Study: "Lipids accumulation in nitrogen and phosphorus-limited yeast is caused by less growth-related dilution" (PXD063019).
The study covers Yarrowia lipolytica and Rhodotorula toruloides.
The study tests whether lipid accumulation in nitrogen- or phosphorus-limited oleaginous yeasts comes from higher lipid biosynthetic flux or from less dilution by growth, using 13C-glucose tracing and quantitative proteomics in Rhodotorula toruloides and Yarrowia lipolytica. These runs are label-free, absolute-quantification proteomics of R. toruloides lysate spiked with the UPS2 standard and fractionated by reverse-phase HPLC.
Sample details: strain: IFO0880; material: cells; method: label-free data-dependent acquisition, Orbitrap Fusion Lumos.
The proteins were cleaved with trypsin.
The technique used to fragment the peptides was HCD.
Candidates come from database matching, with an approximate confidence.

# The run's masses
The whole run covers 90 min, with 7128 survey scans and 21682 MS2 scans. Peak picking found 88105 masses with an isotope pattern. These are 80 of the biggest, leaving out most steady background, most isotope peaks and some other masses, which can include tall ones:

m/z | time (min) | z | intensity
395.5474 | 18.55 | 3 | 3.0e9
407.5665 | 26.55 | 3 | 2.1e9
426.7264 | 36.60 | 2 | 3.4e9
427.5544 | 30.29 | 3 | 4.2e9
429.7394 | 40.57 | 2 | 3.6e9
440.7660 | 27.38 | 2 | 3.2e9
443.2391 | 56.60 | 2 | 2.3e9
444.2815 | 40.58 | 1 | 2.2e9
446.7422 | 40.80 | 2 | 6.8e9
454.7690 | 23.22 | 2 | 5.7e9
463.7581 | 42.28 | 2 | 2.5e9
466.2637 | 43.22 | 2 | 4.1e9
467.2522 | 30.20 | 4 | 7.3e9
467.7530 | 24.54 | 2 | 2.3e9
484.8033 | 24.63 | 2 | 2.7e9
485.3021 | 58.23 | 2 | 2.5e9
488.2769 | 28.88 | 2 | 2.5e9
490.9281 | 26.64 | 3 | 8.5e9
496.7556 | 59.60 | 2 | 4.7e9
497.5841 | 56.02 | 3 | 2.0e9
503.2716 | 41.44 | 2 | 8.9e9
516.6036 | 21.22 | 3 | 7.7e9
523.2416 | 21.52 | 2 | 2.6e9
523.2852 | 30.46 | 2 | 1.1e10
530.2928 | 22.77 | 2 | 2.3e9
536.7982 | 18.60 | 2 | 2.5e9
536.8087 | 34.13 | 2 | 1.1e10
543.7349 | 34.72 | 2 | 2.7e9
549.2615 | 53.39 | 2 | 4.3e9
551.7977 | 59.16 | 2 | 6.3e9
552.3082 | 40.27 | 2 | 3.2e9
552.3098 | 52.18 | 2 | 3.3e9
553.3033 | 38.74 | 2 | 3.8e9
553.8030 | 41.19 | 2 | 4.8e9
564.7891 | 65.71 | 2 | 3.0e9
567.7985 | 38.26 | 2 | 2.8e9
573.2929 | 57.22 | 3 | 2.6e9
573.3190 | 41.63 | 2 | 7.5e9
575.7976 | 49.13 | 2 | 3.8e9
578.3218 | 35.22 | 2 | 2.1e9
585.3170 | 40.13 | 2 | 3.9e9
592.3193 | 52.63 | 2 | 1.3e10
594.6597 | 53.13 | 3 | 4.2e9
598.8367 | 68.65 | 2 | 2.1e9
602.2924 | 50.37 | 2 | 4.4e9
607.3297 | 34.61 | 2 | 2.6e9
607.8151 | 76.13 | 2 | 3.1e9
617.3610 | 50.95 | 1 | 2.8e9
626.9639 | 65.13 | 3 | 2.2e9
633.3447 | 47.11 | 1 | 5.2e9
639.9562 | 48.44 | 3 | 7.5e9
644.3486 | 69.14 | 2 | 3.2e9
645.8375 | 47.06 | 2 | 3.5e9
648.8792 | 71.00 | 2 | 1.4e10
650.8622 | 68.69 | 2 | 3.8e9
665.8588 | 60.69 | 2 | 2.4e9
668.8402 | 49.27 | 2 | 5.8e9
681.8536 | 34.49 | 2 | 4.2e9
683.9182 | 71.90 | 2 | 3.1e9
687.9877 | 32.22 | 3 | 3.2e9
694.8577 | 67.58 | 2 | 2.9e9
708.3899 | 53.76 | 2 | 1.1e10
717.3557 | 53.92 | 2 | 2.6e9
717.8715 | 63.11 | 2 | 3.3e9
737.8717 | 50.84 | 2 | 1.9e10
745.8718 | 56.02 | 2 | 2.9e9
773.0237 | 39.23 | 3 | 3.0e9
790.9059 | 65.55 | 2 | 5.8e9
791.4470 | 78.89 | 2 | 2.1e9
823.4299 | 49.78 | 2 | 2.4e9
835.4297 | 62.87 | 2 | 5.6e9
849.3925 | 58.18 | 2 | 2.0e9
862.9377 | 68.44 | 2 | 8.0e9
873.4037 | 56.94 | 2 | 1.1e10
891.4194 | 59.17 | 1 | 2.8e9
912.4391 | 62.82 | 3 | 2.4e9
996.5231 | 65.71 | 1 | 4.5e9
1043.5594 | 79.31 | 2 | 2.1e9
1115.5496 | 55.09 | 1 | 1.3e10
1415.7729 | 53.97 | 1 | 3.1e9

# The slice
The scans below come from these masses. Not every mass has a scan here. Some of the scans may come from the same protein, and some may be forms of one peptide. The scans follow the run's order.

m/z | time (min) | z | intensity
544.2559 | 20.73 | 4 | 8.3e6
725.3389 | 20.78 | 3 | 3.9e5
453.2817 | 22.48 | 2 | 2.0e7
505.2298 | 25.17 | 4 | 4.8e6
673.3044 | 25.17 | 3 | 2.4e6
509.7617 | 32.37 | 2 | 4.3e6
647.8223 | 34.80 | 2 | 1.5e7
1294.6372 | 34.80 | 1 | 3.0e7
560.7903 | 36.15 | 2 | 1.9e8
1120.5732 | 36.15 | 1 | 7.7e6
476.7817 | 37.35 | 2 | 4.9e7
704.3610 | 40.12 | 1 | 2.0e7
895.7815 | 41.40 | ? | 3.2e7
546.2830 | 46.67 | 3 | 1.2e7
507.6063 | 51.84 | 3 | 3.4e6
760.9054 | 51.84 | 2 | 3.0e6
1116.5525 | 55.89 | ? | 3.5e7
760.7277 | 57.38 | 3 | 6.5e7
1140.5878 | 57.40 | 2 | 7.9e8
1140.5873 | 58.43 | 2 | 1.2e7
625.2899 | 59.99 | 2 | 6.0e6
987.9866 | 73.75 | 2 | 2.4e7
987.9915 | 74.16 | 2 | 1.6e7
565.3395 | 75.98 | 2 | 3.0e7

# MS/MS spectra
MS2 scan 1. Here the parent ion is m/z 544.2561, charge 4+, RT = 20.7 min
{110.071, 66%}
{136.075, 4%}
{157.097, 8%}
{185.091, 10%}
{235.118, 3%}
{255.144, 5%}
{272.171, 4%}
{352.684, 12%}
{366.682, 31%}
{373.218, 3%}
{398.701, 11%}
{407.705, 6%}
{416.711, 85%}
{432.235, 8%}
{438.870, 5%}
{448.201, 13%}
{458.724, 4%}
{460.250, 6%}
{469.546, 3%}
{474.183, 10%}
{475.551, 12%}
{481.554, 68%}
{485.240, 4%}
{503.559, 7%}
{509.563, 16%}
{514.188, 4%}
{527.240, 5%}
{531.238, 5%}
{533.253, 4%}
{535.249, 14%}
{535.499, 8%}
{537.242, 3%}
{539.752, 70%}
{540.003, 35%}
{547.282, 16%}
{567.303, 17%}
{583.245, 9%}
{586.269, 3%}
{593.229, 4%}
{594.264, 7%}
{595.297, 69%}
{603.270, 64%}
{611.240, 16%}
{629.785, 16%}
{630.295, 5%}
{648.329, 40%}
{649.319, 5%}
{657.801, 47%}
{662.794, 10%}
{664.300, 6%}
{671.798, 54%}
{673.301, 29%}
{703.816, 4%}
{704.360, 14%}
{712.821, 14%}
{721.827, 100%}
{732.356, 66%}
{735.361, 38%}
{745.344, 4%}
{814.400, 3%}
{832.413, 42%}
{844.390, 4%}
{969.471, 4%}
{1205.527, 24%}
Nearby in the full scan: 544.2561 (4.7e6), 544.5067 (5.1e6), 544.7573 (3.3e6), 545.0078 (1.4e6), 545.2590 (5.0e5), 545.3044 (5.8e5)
Suggested sequence: RAGFYHPSSSDHPSTSSTPR, probability 99%
Source protein: FGENESH: predicted gene_7.461 protein (FGENESH: predicted gene_7.461, A0A0K3CI88)
Annotated peaks:
m/z 272.171: y2
m/z 373.218: y3
m/z 460.250: y4
m/z 547.282: y5
m/z 648.329: y6
m/z 735.361: y7
m/z 832.413: y8
m/z 416.711: y8++
m/z 969.471: y9
m/z 485.240: y9++
m/z 586.269: y11++
m/z 629.785: y12++
m/z 673.301: y13++
m/z 721.827: y14++
m/z 481.554: y14+++
m/z 527.240: y15+++
m/z 432.235: b4
m/z 595.297: b5
m/z 732.356: b6
m/z 366.682: b6++
m/z 458.724: b8++
m/z 1205.527: b11
m/z 603.270: b11++
m/z 671.798: b12++
m/z 448.201: b12+++
m/z 509.563: b14+++
m/z 255.144: y2-NH3
m/z 814.400: y8-H2O
m/z 407.705: y8-H2O++
m/z 664.300: y13-H2O++
m/z 712.821: y14-H2O++
m/z 537.242: b10-NH3++
m/z 594.264: b11-H2O++
m/z 662.794: b12-H2O++
m/z 567.303: a5
m/z 704.360: a6
m/z 539.752: prec-H2O++++
m/z 540.003: prec-NH3++++
m/z 157.097: internal PS-CO
m/z 185.091: internal PS
m/z 235.118: internal HP
m/z 474.183: internal PSSSD
m/z 611.240: internal PSSSDH
m/z 110.071: imm. H
m/z 136.075: imm. Y

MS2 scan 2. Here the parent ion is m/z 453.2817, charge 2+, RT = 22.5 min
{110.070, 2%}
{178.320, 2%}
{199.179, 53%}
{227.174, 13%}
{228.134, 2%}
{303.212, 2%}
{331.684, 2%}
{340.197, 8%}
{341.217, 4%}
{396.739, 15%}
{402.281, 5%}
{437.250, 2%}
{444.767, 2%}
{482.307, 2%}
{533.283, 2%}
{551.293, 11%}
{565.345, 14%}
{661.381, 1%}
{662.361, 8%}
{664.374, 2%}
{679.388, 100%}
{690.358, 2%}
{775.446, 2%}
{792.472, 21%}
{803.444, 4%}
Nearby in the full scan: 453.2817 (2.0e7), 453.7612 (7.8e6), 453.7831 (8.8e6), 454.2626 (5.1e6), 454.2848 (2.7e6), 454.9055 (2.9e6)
Suggested sequence: IINYVRK, probability 99%
Source protein: Lysine--tRNA ligase (FGENESH: predicted gene_2.35, A0A0K3C937)
Annotated peaks:
m/z 303.212: y2
m/z 402.281: y3
m/z 565.345: y4
m/z 679.388: y5
m/z 340.197: y5++
m/z 792.472: y6
m/z 396.739: y6++
m/z 227.174: b2
m/z 341.217: b3
m/z 662.361: y5-NH3
m/z 331.684: y5-NH3++
m/z 775.446: y6-NH3
m/z 199.179: a2
m/z 444.767: prec-NH3++
m/z 228.134: internal IN
m/z 533.283: internal NYVR

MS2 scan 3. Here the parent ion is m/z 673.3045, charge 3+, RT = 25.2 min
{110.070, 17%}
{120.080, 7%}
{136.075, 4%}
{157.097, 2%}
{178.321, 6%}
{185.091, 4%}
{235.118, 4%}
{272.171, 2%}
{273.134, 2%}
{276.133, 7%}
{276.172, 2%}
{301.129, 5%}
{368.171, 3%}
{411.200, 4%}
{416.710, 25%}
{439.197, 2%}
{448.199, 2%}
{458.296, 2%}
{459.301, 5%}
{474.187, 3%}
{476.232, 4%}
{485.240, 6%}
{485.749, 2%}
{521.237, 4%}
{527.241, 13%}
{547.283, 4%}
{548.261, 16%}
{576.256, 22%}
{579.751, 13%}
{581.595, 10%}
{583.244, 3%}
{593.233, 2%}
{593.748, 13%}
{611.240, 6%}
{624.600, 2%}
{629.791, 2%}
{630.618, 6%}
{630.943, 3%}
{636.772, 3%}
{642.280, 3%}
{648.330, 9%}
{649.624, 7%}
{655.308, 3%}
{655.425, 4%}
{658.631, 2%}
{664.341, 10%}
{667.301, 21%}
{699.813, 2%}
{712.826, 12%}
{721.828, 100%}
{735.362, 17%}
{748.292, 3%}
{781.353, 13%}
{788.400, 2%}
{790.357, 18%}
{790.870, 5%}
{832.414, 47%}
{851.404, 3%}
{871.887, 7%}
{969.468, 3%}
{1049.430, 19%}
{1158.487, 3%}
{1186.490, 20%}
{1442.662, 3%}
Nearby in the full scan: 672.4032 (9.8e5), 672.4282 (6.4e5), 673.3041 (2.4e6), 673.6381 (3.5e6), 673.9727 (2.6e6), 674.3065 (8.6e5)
Relative to scan 1, the neutral mass is about 156.10 Da lighter. Recurring here: that scan's y6, y7, y8, y8++, y9, y9++, y12++ and y14++. Moved by the same mass, divided by the ion's charge: that scan's b4 to 276.133 (b3 here), b5 to 439.197 (b4 here), b6 to 576.256 (b5 here), b11 to 1049.430 (b10 here), b12++ to 593.748 (b11++ here).
Suggested sequence: AGFYHPSSSDHPSTSSTPR, probability 99%
Source protein: FGENESH: predicted gene_7.461 protein (FGENESH: predicted gene_7.461, A0A0K3CI88)
Annotated peaks:
m/z 272.171: y2
m/z 547.283: y5
m/z 648.330: y6
m/z 735.362: y7
m/z 832.414: y8
m/z 416.710: y8++
m/z 969.468: y9
m/z 485.240: y9++
m/z 629.791: y12++
m/z 721.828: y14++
m/z 790.357: y15++
m/z 871.887: y16++
m/z 581.595: y16+++
m/z 630.618: y17+++
m/z 649.624: y18+++
m/z 276.133: b3
m/z 439.197: b4
m/z 576.256: b5
m/z 1049.430: b10
m/z 1186.490: b11
m/z 593.748: b11++
m/z 642.280: b12++
m/z 476.232: y9-H2O++
m/z 712.826: y14-H2O++
m/z 781.353: y15-H2O++
m/z 411.200: a4
m/z 548.261: a5
m/z 1158.487: a11
m/z 667.301: prec-H2O+++
m/z 157.097: internal PS-CO
m/z 185.091: internal PS
m/z 235.118: internal HP
m/z 273.134: internal YH-CO
m/z 301.129: internal YH
m/z 448.199: internal FYH
m/z 611.240: internal PSSSDH
m/z 110.070: imm. H
m/z 120.080: imm. F
m/z 136.075: imm. Y

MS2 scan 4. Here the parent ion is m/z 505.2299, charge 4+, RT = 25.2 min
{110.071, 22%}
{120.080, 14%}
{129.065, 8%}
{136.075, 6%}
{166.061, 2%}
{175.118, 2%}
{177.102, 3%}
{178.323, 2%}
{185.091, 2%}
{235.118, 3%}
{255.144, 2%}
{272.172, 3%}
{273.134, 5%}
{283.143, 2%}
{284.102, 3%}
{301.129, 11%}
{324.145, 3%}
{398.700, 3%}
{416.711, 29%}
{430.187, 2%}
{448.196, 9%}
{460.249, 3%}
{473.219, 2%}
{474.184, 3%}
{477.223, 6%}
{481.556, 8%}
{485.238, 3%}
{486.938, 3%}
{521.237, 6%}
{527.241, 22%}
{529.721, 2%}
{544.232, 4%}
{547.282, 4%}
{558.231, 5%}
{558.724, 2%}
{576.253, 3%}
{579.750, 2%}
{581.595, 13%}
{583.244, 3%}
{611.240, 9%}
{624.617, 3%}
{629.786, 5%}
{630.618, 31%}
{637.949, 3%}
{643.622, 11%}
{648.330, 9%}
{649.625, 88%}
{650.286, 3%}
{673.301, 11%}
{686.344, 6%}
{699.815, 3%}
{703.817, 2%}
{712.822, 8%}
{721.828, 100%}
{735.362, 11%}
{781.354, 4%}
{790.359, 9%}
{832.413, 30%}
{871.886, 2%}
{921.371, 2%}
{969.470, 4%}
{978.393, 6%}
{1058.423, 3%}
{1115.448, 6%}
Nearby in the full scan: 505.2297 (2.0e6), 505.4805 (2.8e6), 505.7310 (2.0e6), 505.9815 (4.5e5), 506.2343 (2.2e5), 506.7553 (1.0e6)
Same neutral mass as scan 3, at another charge and at about the same time. Shared peaks include that scan's y9++, y12++, y14++, y15++, y16++, y16+++, y17+++ and y18+++.
Suggested sequence: AGFYHPSSSDHPSTSSTPR, probability 99%
Source protein: FGENESH: predicted gene_7.461 protein (FGENESH: predicted gene_7.461, A0A0K3CI88)
Annotated peaks:
m/z 175.118: y1
m/z 272.172: y2
m/z 460.249: y4
m/z 547.282: y5
m/z 648.330: y6
m/z 735.362: y7
m/z 832.413: y8
m/z 416.711: y8++
m/z 969.470: y9
m/z 485.238: y9++
m/z 629.786: y12++
m/z 721.828: y14++
m/z 481.556: y14+++
m/z 790.359: y15++
m/z 527.241: y15+++
m/z 871.886: y16++
m/z 581.595: y16+++
m/z 630.618: y17+++
m/z 473.219: y17++++
m/z 649.625: y18+++
m/z 129.065: b2
m/z 576.253: b5
m/z 673.301: b6
m/z 255.144: y2-NH3
m/z 712.822: y14-H2O++
m/z 781.354: y15-H2O++
m/z 185.091: internal PS
m/z 235.118: internal HP
m/z 273.134: internal YH-CO
m/z 301.129: internal YH
m/z 448.196: internal FYH
m/z 474.184: internal PSSSD
m/z 611.240: internal PSSSDH
m/z 110.071: imm. H
m/z 120.080: imm. F
m/z 136.075: imm. Y

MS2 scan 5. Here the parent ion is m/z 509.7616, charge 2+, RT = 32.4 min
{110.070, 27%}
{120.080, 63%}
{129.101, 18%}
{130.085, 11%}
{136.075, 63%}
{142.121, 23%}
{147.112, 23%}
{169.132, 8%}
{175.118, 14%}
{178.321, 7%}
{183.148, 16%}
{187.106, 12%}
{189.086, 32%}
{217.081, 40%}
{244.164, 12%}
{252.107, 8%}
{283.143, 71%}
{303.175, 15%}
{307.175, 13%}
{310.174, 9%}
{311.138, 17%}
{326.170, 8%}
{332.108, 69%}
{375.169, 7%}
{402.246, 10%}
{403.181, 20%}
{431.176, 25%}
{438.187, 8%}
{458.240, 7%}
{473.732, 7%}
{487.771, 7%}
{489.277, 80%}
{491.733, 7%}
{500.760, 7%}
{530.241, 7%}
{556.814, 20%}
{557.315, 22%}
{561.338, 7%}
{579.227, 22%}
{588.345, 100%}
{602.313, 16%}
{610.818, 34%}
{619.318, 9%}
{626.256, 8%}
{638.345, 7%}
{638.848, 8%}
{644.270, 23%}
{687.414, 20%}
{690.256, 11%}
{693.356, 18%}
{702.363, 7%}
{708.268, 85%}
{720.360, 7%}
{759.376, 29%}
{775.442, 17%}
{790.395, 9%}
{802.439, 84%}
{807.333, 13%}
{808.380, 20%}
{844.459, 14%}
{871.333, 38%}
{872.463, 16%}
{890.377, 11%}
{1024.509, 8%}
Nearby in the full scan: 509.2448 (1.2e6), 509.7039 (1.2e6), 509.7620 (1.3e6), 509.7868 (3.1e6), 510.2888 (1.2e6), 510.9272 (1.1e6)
Suggested sequence: SEDVVSVAGR, probability 99%
Source protein: Lysine--tRNA ligase (FGENESH: predicted gene_2.35, A0A0K3C937)
Annotated peaks:
m/z 175.118: y1
m/z 303.175: y3
m/z 402.246: y4
m/z 489.277: y5
m/z 588.345: y6
m/z 687.414: y7
m/z 802.439: y8
m/z 217.081: b2
m/z 332.108: b3
m/z 431.176: b4
m/z 530.241: b5
m/z 189.086: a2
m/z 403.181: a4
m/z 500.760: prec-H2O++

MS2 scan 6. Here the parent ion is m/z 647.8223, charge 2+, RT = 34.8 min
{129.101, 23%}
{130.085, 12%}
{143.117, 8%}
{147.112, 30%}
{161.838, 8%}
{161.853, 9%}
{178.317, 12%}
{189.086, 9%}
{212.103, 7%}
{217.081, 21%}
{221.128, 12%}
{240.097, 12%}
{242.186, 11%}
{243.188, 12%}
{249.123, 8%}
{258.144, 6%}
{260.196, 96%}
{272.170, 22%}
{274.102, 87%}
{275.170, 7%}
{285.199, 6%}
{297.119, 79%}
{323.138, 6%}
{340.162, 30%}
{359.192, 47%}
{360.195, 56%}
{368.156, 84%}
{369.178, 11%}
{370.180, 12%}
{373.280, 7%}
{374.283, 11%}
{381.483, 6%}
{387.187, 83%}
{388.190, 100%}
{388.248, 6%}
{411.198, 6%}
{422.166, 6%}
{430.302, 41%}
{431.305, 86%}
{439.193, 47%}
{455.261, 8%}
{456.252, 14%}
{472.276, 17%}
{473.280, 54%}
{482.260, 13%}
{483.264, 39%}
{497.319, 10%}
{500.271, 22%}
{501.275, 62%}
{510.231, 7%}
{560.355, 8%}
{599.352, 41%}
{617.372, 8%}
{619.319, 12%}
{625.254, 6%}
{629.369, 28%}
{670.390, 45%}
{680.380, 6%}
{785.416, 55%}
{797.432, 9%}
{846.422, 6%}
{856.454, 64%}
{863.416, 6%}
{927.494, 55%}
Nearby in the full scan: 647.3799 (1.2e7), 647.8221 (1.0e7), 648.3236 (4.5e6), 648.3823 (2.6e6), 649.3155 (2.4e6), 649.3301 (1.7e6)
Suggested sequence: (-17.03)-QQGAAADAPNLQK, probability 99%
Source protein: Lysine--tRNA ligase (FGENESH: predicted gene_2.35, A0A0K3C937)
Annotated peaks:
m/z 147.112: y1
m/z 275.170: y2
m/z 388.248: y3
m/z 599.352: y5
m/z 670.390: y6
m/z 785.416: y7
m/z 856.454: y8
m/z 927.494: y9
m/z 240.097: b2
m/z 297.119: b3
m/z 368.156: b4
m/z 439.193: b5
m/z 510.231: b6
m/z 625.254: b7
m/z 129.101: y1-H2O
m/z 130.085: y1-NH3
m/z 258.144: y2-NH3
m/z 422.166: b5-NH3
m/z 212.103: a2
m/z 340.162: a4
m/z 411.198: a5

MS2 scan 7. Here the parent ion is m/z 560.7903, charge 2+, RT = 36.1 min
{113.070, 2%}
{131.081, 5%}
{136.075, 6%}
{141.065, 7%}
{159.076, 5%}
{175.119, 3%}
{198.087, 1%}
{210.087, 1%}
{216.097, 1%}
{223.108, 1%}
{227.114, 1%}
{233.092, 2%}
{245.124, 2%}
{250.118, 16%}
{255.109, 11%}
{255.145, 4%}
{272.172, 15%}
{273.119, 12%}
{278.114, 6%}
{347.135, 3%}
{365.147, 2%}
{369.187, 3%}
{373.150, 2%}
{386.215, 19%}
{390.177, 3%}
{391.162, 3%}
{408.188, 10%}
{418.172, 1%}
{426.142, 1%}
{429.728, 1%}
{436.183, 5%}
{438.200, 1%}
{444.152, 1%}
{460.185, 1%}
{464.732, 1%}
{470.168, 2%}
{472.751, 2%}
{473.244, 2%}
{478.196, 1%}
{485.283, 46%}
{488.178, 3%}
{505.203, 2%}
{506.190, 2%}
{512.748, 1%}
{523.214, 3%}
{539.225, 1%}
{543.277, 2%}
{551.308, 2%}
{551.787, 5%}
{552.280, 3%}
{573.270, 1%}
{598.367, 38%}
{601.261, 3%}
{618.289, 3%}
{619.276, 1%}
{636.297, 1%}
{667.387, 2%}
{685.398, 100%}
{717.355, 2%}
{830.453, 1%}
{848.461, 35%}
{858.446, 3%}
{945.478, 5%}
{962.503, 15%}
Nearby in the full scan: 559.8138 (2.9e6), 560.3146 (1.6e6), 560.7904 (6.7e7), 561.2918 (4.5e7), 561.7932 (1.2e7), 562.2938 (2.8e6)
Suggested sequence: GTNYSIVNPR, probability 99%
Source protein: L-ornithine N(5)-monooxygenase [NAD(P)H] (FGENESH: predicted gene_15.170, A0A0K3CPW6)
Annotated peaks:
m/z 175.119: y1
m/z 272.172: y2
m/z 386.215: y3
m/z 485.283: y4
m/z 598.367: y5
m/z 685.398: y6
m/z 848.461: y7
m/z 962.503: y8
m/z 159.076: b2
m/z 273.119: b3
m/z 436.183: b4
m/z 523.214: b5
m/z 636.297: b6
m/z 255.145: y2-NH3
m/z 369.187: y3-NH3
m/z 667.387: y6-H2O
m/z 830.453: y7-H2O
m/z 945.478: y8-NH3
m/z 472.751: y8-H2O++
m/z 473.244: y8-NH3++
m/z 141.065: b2-H2O
m/z 255.109: b3-H2O
m/z 418.172: b4-H2O
m/z 505.203: b5-H2O
m/z 506.190: b5-NH3
m/z 618.289: b6-H2O
m/z 619.276: b6-NH3
m/z 717.355: b7-H2O
m/z 131.081: a2
m/z 245.124: a3
m/z 408.188: a4
m/z 551.787: prec-H2O++
m/z 552.280: prec-NH3++
m/z 198.087: internal TN-H2O
m/z 216.097: internal TN
m/z 250.118: internal NY-CO
m/z 278.114: internal NY
m/z 347.135: internal NYS-H2O
m/z 365.147: internal NYS
m/z 136.075: imm. Y

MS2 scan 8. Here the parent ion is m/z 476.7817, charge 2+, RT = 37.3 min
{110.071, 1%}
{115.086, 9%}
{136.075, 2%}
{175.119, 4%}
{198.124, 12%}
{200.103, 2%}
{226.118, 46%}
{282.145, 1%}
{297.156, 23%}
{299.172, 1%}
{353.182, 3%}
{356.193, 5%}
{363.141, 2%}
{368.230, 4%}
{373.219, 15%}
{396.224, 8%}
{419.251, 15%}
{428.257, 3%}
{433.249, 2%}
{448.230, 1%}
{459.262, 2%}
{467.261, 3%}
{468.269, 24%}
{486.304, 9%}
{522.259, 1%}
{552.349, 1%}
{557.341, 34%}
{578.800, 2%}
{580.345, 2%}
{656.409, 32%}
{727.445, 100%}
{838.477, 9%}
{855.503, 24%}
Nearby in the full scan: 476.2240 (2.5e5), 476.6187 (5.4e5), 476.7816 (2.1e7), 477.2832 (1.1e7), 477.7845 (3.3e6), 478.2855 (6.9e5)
Suggested sequence: PQAVALPTR, probability 90%
Annotated peaks:
m/z 175.119: y1
m/z 373.219: y3
m/z 486.304: y4
m/z 557.341: y5
m/z 656.409: y6
m/z 727.445: y7
m/z 855.503: y8
m/z 428.257: y8++
m/z 226.118: b2
m/z 297.156: b3
m/z 396.224: b4
m/z 467.261: b5
m/z 580.345: b6
m/z 356.193: y3-NH3
m/z 838.477: y8-NH3
m/z 419.251: y8-H2O++
m/z 198.124: a2
m/z 368.230: a4
m/z 552.349: a6
m/z 468.269: prec-NH3++
m/z 200.103: internal QA
m/z 299.172: internal QAV

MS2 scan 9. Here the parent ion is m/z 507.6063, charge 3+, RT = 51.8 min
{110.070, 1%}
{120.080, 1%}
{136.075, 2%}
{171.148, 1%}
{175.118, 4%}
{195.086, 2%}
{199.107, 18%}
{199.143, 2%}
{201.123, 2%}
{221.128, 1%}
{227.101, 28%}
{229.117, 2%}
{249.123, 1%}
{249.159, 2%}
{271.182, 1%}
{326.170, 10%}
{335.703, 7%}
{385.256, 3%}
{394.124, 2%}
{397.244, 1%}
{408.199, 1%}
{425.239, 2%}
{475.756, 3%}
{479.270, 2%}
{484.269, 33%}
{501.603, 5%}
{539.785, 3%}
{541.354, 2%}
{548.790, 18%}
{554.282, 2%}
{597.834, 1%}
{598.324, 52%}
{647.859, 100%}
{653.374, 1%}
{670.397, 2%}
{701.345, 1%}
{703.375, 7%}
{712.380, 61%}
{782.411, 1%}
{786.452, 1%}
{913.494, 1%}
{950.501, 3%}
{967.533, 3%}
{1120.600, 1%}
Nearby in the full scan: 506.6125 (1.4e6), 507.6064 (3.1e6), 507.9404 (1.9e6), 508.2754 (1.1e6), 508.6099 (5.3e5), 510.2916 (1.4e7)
Suggested sequence: PEVVEPAEERPIR, probability 99%
Source protein: L-ornithine N(5)-monooxygenase [NAD(P)H] (FGENESH: predicted gene_15.170, A0A0K3CPW6)
Annotated peaks:
m/z 175.118: y1
m/z 385.256: y3
m/z 541.354: y4
m/z 271.182: y4++
m/z 670.397: y5
m/z 335.703: y5++
m/z 967.533: y8
m/z 484.269: y8++
m/z 548.790: y9++
m/z 598.324: y10++
m/z 647.859: y11++
m/z 712.380: y12++
m/z 227.101: b2
m/z 326.170: b3
m/z 425.239: b4
m/z 554.282: b5
m/z 653.374: y5-NH3
m/z 782.411: y6-NH3
m/z 950.501: y8-NH3
m/z 475.756: y8-NH3++
m/z 539.785: y9-H2O++
m/z 703.375: y12-H2O++
m/z 199.107: a2
m/z 397.244: a4
m/z 501.603: prec-H2O+++
m/z 171.148: internal VV-CO
m/z 199.143: internal VV
m/z 201.123: internal EV-CO
m/z 229.117: internal EV

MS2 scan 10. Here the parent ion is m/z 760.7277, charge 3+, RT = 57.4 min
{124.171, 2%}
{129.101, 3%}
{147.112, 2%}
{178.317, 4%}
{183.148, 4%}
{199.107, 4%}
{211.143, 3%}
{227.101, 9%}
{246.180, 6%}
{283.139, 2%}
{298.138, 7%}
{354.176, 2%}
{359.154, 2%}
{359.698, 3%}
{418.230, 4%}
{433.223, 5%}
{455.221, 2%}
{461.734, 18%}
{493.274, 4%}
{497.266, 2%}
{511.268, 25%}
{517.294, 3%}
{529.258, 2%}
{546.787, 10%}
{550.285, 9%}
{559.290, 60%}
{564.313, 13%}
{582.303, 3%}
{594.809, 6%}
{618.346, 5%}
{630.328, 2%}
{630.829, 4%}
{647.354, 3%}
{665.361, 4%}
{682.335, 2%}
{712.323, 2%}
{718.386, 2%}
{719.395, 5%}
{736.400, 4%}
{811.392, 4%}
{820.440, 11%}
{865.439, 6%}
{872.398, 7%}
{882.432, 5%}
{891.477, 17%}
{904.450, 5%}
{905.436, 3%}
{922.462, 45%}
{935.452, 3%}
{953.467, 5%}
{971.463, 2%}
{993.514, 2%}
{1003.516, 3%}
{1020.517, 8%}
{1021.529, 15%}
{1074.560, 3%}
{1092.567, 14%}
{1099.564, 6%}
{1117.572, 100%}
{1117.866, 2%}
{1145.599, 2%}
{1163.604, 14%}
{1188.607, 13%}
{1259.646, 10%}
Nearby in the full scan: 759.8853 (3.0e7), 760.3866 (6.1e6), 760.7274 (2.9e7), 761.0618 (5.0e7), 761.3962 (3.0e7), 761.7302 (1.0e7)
Suggested sequence: PLPNAATAEGVAAPEATTTVGDVK, probability 99%
Source protein: Lysine--tRNA ligase (FGENESH: predicted gene_2.35, A0A0K3C937)
Annotated peaks:
m/z 147.112: y1
m/z 246.180: y2
m/z 418.230: y4
m/z 517.294: y5
m/z 618.346: y6
m/z 719.395: y7
m/z 820.440: y8
m/z 891.477: y9
m/z 1020.517: y10
m/z 1117.572: y11
m/z 559.290: y11++
m/z 1188.607: y12
m/z 594.809: y12++
m/z 1259.646: y13
m/z 630.328: y13++
m/z 211.143: b2
m/z 493.274: b5
m/z 564.313: b6
m/z 665.361: b7
m/z 736.400: b8
m/z 865.439: b9
m/z 922.462: b10
m/z 1021.529: b11
m/z 1092.567: b12
m/z 1163.604: b13
m/z 129.101: y1-H2O
m/z 1099.564: y11-H2O
m/z 550.285: y11-H2O++
m/z 647.354: b7-H2O
m/z 718.386: b8-H2O
m/z 904.450: b10-H2O
m/z 905.436: b10-NH3
m/z 1003.516: b11-H2O
m/z 1074.560: b12-H2O
m/z 1145.599: b13-H2O
m/z 183.148: a2
m/z 199.107: internal PE-CO
m/z 227.101: internal PE
m/z 283.139: internal PNA
m/z 298.138: internal APE
m/z 354.176: internal PNAA
m/z 359.154: internal TAEG
m/z 455.221: internal PNAAT

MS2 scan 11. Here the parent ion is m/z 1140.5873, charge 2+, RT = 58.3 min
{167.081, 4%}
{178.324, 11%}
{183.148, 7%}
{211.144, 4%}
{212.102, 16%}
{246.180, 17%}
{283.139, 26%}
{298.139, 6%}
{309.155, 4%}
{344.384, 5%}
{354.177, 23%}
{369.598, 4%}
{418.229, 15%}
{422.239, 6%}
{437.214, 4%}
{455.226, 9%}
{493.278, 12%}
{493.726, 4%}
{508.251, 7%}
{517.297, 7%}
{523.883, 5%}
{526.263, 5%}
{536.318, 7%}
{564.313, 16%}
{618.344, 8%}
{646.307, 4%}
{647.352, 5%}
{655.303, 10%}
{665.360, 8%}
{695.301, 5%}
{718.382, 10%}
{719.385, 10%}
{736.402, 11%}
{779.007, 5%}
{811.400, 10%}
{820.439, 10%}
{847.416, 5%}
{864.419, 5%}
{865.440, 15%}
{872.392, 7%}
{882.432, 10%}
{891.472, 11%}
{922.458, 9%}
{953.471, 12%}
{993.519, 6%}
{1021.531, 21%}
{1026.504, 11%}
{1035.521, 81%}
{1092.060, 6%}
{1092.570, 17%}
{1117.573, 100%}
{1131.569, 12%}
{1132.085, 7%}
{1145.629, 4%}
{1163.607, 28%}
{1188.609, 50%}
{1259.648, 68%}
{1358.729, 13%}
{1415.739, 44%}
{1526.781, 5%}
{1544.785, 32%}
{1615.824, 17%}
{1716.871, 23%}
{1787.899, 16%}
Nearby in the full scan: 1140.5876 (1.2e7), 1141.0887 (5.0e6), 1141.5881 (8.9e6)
The same neutral mass as scan 10, in a different charge state. Shared peaks include that scan's y5, y6, y7, y8, y9, y11, y12 and y13.
Suggested sequence: PLPNAATAEGVAAPEATTTVGDVK, probability 99%
Source protein: Lysine--tRNA ligase (FGENESH: predicted gene_2.35, A0A0K3C937)
Annotated peaks:
m/z 246.180: y2
m/z 418.229: y4
m/z 517.297: y5
m/z 618.344: y6
m/z 719.385: y7
m/z 820.439: y8
m/z 891.472: y9
m/z 1117.573: y11
m/z 1188.609: y12
m/z 1259.648: y13
m/z 1358.729: y14
m/z 1415.739: y15
m/z 1544.785: y16
m/z 1615.824: y17
m/z 1716.871: y18
m/z 1787.899: y19
m/z 1035.521: y22++
m/z 1092.060: y23++
m/z 211.144: b2
m/z 422.239: b4
m/z 493.278: b5
m/z 564.313: b6
m/z 665.360: b7
m/z 736.402: b8
m/z 865.440: b9
m/z 922.458: b10
m/z 1021.531: b11
m/z 1092.570: b12
m/z 1163.607: b13
m/z 1526.781: y16-H2O
m/z 1026.504: y22-H2O++
m/z 647.352: b7-H2O
m/z 718.382: b8-H2O
m/z 183.148: a2
m/z 536.318: a6
m/z 1131.569: prec-H2O++
m/z 1132.085: prec-NH3++
m/z 212.102: internal PN
m/z 283.139: internal PNA
m/z 298.139: internal APE
m/z 354.177: internal PNAA
m/z 455.226: internal PNAAT
m/z 526.263: internal PNAATA

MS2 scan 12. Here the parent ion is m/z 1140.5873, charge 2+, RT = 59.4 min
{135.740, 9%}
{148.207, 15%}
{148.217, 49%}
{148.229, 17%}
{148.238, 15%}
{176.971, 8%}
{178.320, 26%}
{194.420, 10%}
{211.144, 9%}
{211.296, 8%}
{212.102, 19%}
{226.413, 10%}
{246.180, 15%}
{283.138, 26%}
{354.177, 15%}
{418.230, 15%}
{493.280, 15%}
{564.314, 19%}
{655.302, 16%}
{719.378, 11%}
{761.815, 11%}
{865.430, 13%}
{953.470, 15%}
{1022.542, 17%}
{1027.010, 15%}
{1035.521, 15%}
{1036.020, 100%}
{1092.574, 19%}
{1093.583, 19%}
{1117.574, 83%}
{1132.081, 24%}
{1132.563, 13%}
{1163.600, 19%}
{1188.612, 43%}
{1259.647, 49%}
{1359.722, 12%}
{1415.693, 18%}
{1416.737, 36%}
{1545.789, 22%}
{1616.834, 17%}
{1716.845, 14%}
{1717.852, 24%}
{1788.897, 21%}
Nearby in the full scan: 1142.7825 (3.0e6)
The same precursor as scan 11. The peaks in common include that scan's b12, b13, y2, y4, y11, y12, y13 and y22++.
Suggested sequence: PLPNAATAEGVAAPEATTTVGDVK, probability 90%
Source protein: Lysine--tRNA ligase (FGENESH: predicted gene_2.35, A0A0K3C937)
Annotated peaks:
m/z 246.180: y2
m/z 418.230: y4
m/z 1117.574: y11
m/z 1188.612: y12
m/z 1259.647: y13
m/z 1035.521: y22++
m/z 211.144: b2
m/z 493.280: b5
m/z 564.314: b6
m/z 1092.574: b12
m/z 1163.600: b13
m/z 1027.010: y22-NH3++
m/z 719.378: b8-NH3
m/z 1132.081: prec-NH3++
m/z 283.138: internal PNA
m/z 354.177: internal PNAA
m/z 1093.583: b12 isotope

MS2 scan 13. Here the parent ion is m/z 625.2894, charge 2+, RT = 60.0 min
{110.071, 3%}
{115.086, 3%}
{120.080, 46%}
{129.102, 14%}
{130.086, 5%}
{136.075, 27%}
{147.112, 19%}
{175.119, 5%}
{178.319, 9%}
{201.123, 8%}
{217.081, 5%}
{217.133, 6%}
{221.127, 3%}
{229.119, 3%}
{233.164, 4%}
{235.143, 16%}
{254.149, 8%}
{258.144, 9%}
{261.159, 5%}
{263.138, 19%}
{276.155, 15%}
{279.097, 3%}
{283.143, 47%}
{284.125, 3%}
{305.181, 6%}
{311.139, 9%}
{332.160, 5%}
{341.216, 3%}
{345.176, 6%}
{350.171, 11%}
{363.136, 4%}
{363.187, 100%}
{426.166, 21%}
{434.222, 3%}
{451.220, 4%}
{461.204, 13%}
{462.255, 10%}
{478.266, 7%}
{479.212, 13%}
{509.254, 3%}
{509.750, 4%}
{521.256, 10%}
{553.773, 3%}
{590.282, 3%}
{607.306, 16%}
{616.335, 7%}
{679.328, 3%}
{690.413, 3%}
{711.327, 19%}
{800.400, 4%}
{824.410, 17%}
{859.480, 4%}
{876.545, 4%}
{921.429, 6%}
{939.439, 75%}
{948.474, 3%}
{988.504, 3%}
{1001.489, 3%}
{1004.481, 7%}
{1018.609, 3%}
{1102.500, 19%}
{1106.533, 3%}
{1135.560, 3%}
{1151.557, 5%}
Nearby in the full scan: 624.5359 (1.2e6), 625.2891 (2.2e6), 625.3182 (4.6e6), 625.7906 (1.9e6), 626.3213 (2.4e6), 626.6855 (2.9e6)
Suggested sequence: FYDLW(+3.99)SEGTK, probability 90%
Source protein: Lysine--tRNA ligase (FGENESH: predicted gene_2.35, A0A0K3C937)
Annotated peaks:
m/z 147.112: y1
m/z 305.181: y3
m/z 434.222: y4
m/z 521.256: y5
m/z 711.327: y6
m/z 824.410: y7
m/z 939.439: y8
m/z 1102.500: y9
m/z 311.139: b2
m/z 426.166: b3
m/z 129.102: y1-H2O
m/z 130.086: y1-NH3
m/z 921.429: y8-H2O
m/z 283.143: a2
m/z 201.123: internal DL-CO
m/z 217.081: internal SE
m/z 229.119: internal DL
m/z 279.097: internal YD
m/z 120.080: imm. F
m/z 136.075: imm. Y

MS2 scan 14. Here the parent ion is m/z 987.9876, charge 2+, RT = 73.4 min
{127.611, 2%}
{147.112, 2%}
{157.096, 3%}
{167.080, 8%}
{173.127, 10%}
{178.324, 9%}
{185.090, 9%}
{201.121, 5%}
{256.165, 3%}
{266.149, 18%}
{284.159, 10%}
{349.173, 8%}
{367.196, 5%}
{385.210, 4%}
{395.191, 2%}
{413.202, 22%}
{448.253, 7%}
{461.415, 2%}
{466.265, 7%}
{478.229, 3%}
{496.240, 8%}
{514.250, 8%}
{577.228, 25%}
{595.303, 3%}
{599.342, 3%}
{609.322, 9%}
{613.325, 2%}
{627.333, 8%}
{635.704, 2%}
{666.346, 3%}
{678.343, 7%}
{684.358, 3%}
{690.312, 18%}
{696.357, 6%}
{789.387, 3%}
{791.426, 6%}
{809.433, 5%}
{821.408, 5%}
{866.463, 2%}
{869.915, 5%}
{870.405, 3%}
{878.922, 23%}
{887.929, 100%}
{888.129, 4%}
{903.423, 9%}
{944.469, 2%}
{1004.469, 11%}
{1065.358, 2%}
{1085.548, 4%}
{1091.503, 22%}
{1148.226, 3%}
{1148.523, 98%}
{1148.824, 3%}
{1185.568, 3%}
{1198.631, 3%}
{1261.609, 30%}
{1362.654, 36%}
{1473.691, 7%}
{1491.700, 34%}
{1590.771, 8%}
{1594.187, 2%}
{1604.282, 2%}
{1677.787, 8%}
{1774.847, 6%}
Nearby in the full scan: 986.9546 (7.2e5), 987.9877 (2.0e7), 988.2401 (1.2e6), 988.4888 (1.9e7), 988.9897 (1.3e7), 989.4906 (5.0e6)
Suggested sequence: SLPSVETLGSTNVIC(+125.05)SDK, probability 99%
Source protein: Calcium-transporting ATPase (AAT19DRAFT_15156, A0A2T0A6F2)
Annotated peaks:
m/z 147.112: y1
m/z 349.173: y3
m/z 577.228: y4
m/z 690.312: y5
m/z 789.387: y6
m/z 903.423: y7
m/z 1004.469: y8
m/z 1091.503: y9
m/z 1148.523: y10
m/z 1261.609: y11
m/z 1362.654: y12
m/z 1491.700: y13
m/z 1590.771: y14
m/z 1677.787: y15
m/z 1774.847: y16
m/z 887.929: y16++
m/z 944.469: y17++
m/z 201.121: b2
m/z 385.210: b4
m/z 613.325: b6
m/z 1473.691: y13-H2O
m/z 878.922: y16-H2O++
m/z 367.196: b4-H2O
m/z 466.265: b5-H2O
m/z 595.303: b6-H2O
m/z 696.357: b7-H2O
m/z 809.433: b8-H2O
m/z 866.463: b9-H2O
m/z 173.127: a2
m/z 157.096: internal PS-CO
m/z 167.080: internal PS-H2O
m/z 185.090: internal PS
m/z 266.149: internal PSV-H2O
m/z 284.159: internal PSV
m/z 413.202: internal PSVE
m/z 514.250: internal PSVET
m/z 627.333: internal PSVETL

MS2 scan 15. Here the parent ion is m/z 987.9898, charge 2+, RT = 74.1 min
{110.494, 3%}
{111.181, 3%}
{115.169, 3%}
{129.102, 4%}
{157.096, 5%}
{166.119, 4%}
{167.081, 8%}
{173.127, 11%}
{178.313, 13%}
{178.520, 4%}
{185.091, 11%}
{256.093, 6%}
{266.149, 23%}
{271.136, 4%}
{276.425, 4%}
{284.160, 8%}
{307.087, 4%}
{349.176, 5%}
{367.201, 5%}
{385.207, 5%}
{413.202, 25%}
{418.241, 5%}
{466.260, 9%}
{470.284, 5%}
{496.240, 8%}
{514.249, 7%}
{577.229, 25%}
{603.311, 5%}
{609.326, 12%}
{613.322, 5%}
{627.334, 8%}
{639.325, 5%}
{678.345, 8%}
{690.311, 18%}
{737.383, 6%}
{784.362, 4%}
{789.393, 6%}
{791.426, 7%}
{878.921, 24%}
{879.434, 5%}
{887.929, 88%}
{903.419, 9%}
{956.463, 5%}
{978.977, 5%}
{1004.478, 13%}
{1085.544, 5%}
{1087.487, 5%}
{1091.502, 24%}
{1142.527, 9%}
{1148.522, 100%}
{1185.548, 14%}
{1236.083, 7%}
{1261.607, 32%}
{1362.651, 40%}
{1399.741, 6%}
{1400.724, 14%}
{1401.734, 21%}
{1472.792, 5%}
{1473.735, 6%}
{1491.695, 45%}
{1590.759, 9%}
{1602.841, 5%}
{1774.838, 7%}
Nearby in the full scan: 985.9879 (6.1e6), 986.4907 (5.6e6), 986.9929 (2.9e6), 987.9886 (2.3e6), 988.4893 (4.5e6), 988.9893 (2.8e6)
The same precursor as scan 14. Recurring here: scan 14's y9, y10, y11, y12, y13, y14, y16 and y16++.
Suggested sequence: SLPSVETLGSTNVIC(+125.05)SDK, probability 99%
Source protein: Calcium-transporting ATPase (AAT19DRAFT_15156, A0A2T0A6F2)
Annotated peaks:
m/z 349.176: y3
m/z 577.229: y4
m/z 690.311: y5
m/z 903.419: y7
m/z 1004.478: y8
m/z 1091.502: y9
m/z 1148.522: y10
m/z 1261.607: y11
m/z 1362.651: y12
m/z 1491.695: y13
m/z 1590.759: y14
m/z 1774.838: y16
m/z 887.929: y16++
m/z 385.207: b4
m/z 613.322: b6
m/z 129.102: y1-H2O
m/z 878.921: y16-H2O++
m/z 367.201: b4-H2O
m/z 466.260: b5-H2O
m/z 173.127: a2
m/z 978.977: prec-H2O++
m/z 157.096: internal PS-CO
m/z 167.081: internal PS-H2O
m/z 185.091: internal PS
m/z 266.149: internal PSV-H2O
m/z 284.160: internal PSV
m/z 413.202: internal PSVE
m/z 514.249: internal PSVET
m/z 627.334: internal PSVETL

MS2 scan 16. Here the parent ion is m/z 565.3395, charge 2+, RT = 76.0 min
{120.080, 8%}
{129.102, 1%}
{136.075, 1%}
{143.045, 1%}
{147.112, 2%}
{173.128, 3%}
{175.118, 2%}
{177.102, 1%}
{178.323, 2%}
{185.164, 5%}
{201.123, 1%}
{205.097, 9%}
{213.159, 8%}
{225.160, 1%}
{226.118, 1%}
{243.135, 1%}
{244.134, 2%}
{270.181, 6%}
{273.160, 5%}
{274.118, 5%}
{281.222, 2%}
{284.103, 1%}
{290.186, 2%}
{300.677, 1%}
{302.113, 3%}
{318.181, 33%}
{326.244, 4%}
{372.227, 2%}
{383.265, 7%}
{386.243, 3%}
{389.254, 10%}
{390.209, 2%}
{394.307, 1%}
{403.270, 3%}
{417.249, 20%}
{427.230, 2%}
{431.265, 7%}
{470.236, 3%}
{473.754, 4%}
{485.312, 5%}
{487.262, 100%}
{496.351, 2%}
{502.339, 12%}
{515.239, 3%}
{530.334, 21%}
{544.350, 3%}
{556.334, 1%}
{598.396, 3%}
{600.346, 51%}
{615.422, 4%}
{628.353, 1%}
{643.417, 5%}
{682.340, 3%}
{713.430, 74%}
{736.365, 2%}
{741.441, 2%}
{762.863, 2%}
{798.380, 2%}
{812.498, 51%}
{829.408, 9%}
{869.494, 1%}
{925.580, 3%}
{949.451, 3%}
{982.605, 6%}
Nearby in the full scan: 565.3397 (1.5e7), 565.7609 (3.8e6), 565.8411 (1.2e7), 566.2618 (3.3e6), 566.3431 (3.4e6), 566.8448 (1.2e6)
Suggested sequence: FGIVLIPTGGR, probability 65% / FGIVIIPTGGR, probability 35%
Source protein: D-lactate dehydrogenase (cytochrome) (FGENESH: predicted gene_3.429, A0A0K3CBV1)
Annotated peaks (top candidate):
m/z 175.118: y1
m/z 390.209: y4
m/z 487.262: y5
m/z 244.134: y5++
m/z 600.346: y6
m/z 300.677: y6++
m/z 713.430: y7
m/z 812.498: y8
m/z 925.580: y9
m/z 982.605: y10
m/z 205.097: b2
m/z 318.181: b3
m/z 417.249: b4
m/z 530.334: b5
m/z 643.417: b6
m/z 470.236: y5-NH3
m/z 177.102: a2
m/z 290.186: a3
m/z 389.254: a4
m/z 502.339: a5
m/z 615.422: a6
m/z 556.334: prec-H2O++
m/z 185.164: internal IV-CO
m/z 213.159: internal IV
m/z 270.181: internal GIV
m/z 326.244: internal IVL
m/z 383.265: internal GIVL
m/z 120.080: imm. F

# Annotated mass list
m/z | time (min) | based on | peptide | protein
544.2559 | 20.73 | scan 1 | RAGFYHPSSSDHPSTSSTPR | FGENESH: predicted gene_7.461 protein (A0A0K3CI88)
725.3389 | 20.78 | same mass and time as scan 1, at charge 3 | RAGFYHPSSSDHPSTSSTPR | FGENESH: predicted gene_7.461 protein (A0A0K3CI88)
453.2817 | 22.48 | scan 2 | IINYVRK | Lysine--tRNA ligase (A0A0K3C937)
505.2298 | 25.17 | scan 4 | AGFYHPSSSDHPSTSSTPR | FGENESH: predicted gene_7.461 protein (A0A0K3CI88)
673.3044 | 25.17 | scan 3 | AGFYHPSSSDHPSTSSTPR | FGENESH: predicted gene_7.461 protein (A0A0K3CI88)
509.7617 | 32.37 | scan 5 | SEDVVSVAGR | Lysine--tRNA ligase (A0A0K3C937)
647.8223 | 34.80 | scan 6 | (-17.03)-QQGAAADAPNLQK | Lysine--tRNA ligase (A0A0K3C937)
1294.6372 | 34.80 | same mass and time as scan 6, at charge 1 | (-17.03)-QQGAAADAPNLQK | Lysine--tRNA ligase (A0A0K3C937)
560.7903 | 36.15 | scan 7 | GTNYSIVNPR | L-ornithine N(5)-monooxygenase [NAD(P)H] (A0A0K3CPW6)
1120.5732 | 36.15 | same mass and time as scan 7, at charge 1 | GTNYSIVNPR | L-ornithine N(5)-monooxygenase [NAD(P)H] (A0A0K3CPW6)
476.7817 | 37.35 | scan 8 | PQAVALPTR | -
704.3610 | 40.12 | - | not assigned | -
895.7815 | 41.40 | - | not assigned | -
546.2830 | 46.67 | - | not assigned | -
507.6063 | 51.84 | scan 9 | PEVVEPAEERPIR | L-ornithine N(5)-monooxygenase [NAD(P)H] (A0A0K3CPW6)
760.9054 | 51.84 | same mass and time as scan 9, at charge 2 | PEVVEPAEERPIR | L-ornithine N(5)-monooxygenase [NAD(P)H] (A0A0K3CPW6)
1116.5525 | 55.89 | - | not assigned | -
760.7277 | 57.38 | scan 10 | PLPNAATAEGVAAPEATTTVGDVK | Lysine--tRNA ligase (A0A0K3C937)
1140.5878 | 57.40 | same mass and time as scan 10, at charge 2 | PLPNAATAEGVAAPEATTTVGDVK | Lysine--tRNA ligase (A0A0K3C937)
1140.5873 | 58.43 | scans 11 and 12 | PLPNAATAEGVAAPEATTTVGDVK | Lysine--tRNA ligase (A0A0K3C937)
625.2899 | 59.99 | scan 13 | FYDLW(+3.99)SEGTK | Lysine--tRNA ligase (A0A0K3C937)
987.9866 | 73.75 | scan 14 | SLPSVETLGSTNVIC(+125.05)SDK | Calcium-transporting ATPase (A0A2T0A6F2)
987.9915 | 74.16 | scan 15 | SLPSVETLGSTNVIC(+125.05)SDK | Calcium-transporting ATPase (A0A2T0A6F2)
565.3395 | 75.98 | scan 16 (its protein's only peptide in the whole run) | FGIVLIPTGGR (I or L uncertain) | D-lactate dehydrogenase (cytochrome) (A0A0K3CBV1) (rests on one peptide)

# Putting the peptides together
- Scans 1, 3 and 4: 2 peptides of FGENESH: predicted gene_7.461 protein (FGENESH: predicted gene_7.461, A0A0K3CI88). These scans cover residues 413-432 of its 604 residues.
- Scans 2, 5, 6, 10, 11, 12 and 13: 5 peptides of Lysine--tRNA ligase (FGENESH: predicted gene_2.35, A0A0K3C937). These scans cover residues 54-66, 176-185, 198-207, 304-310 and 629-652 of its 653 residues.
- Scans 7 and 9: 2 peptides of L-ornithine N(5)-monooxygenase [NAD(P)H] (FGENESH: predicted gene_15.170, A0A0K3CPW6). These scans cover residues 257-269 and 351-360 of its 635 residues.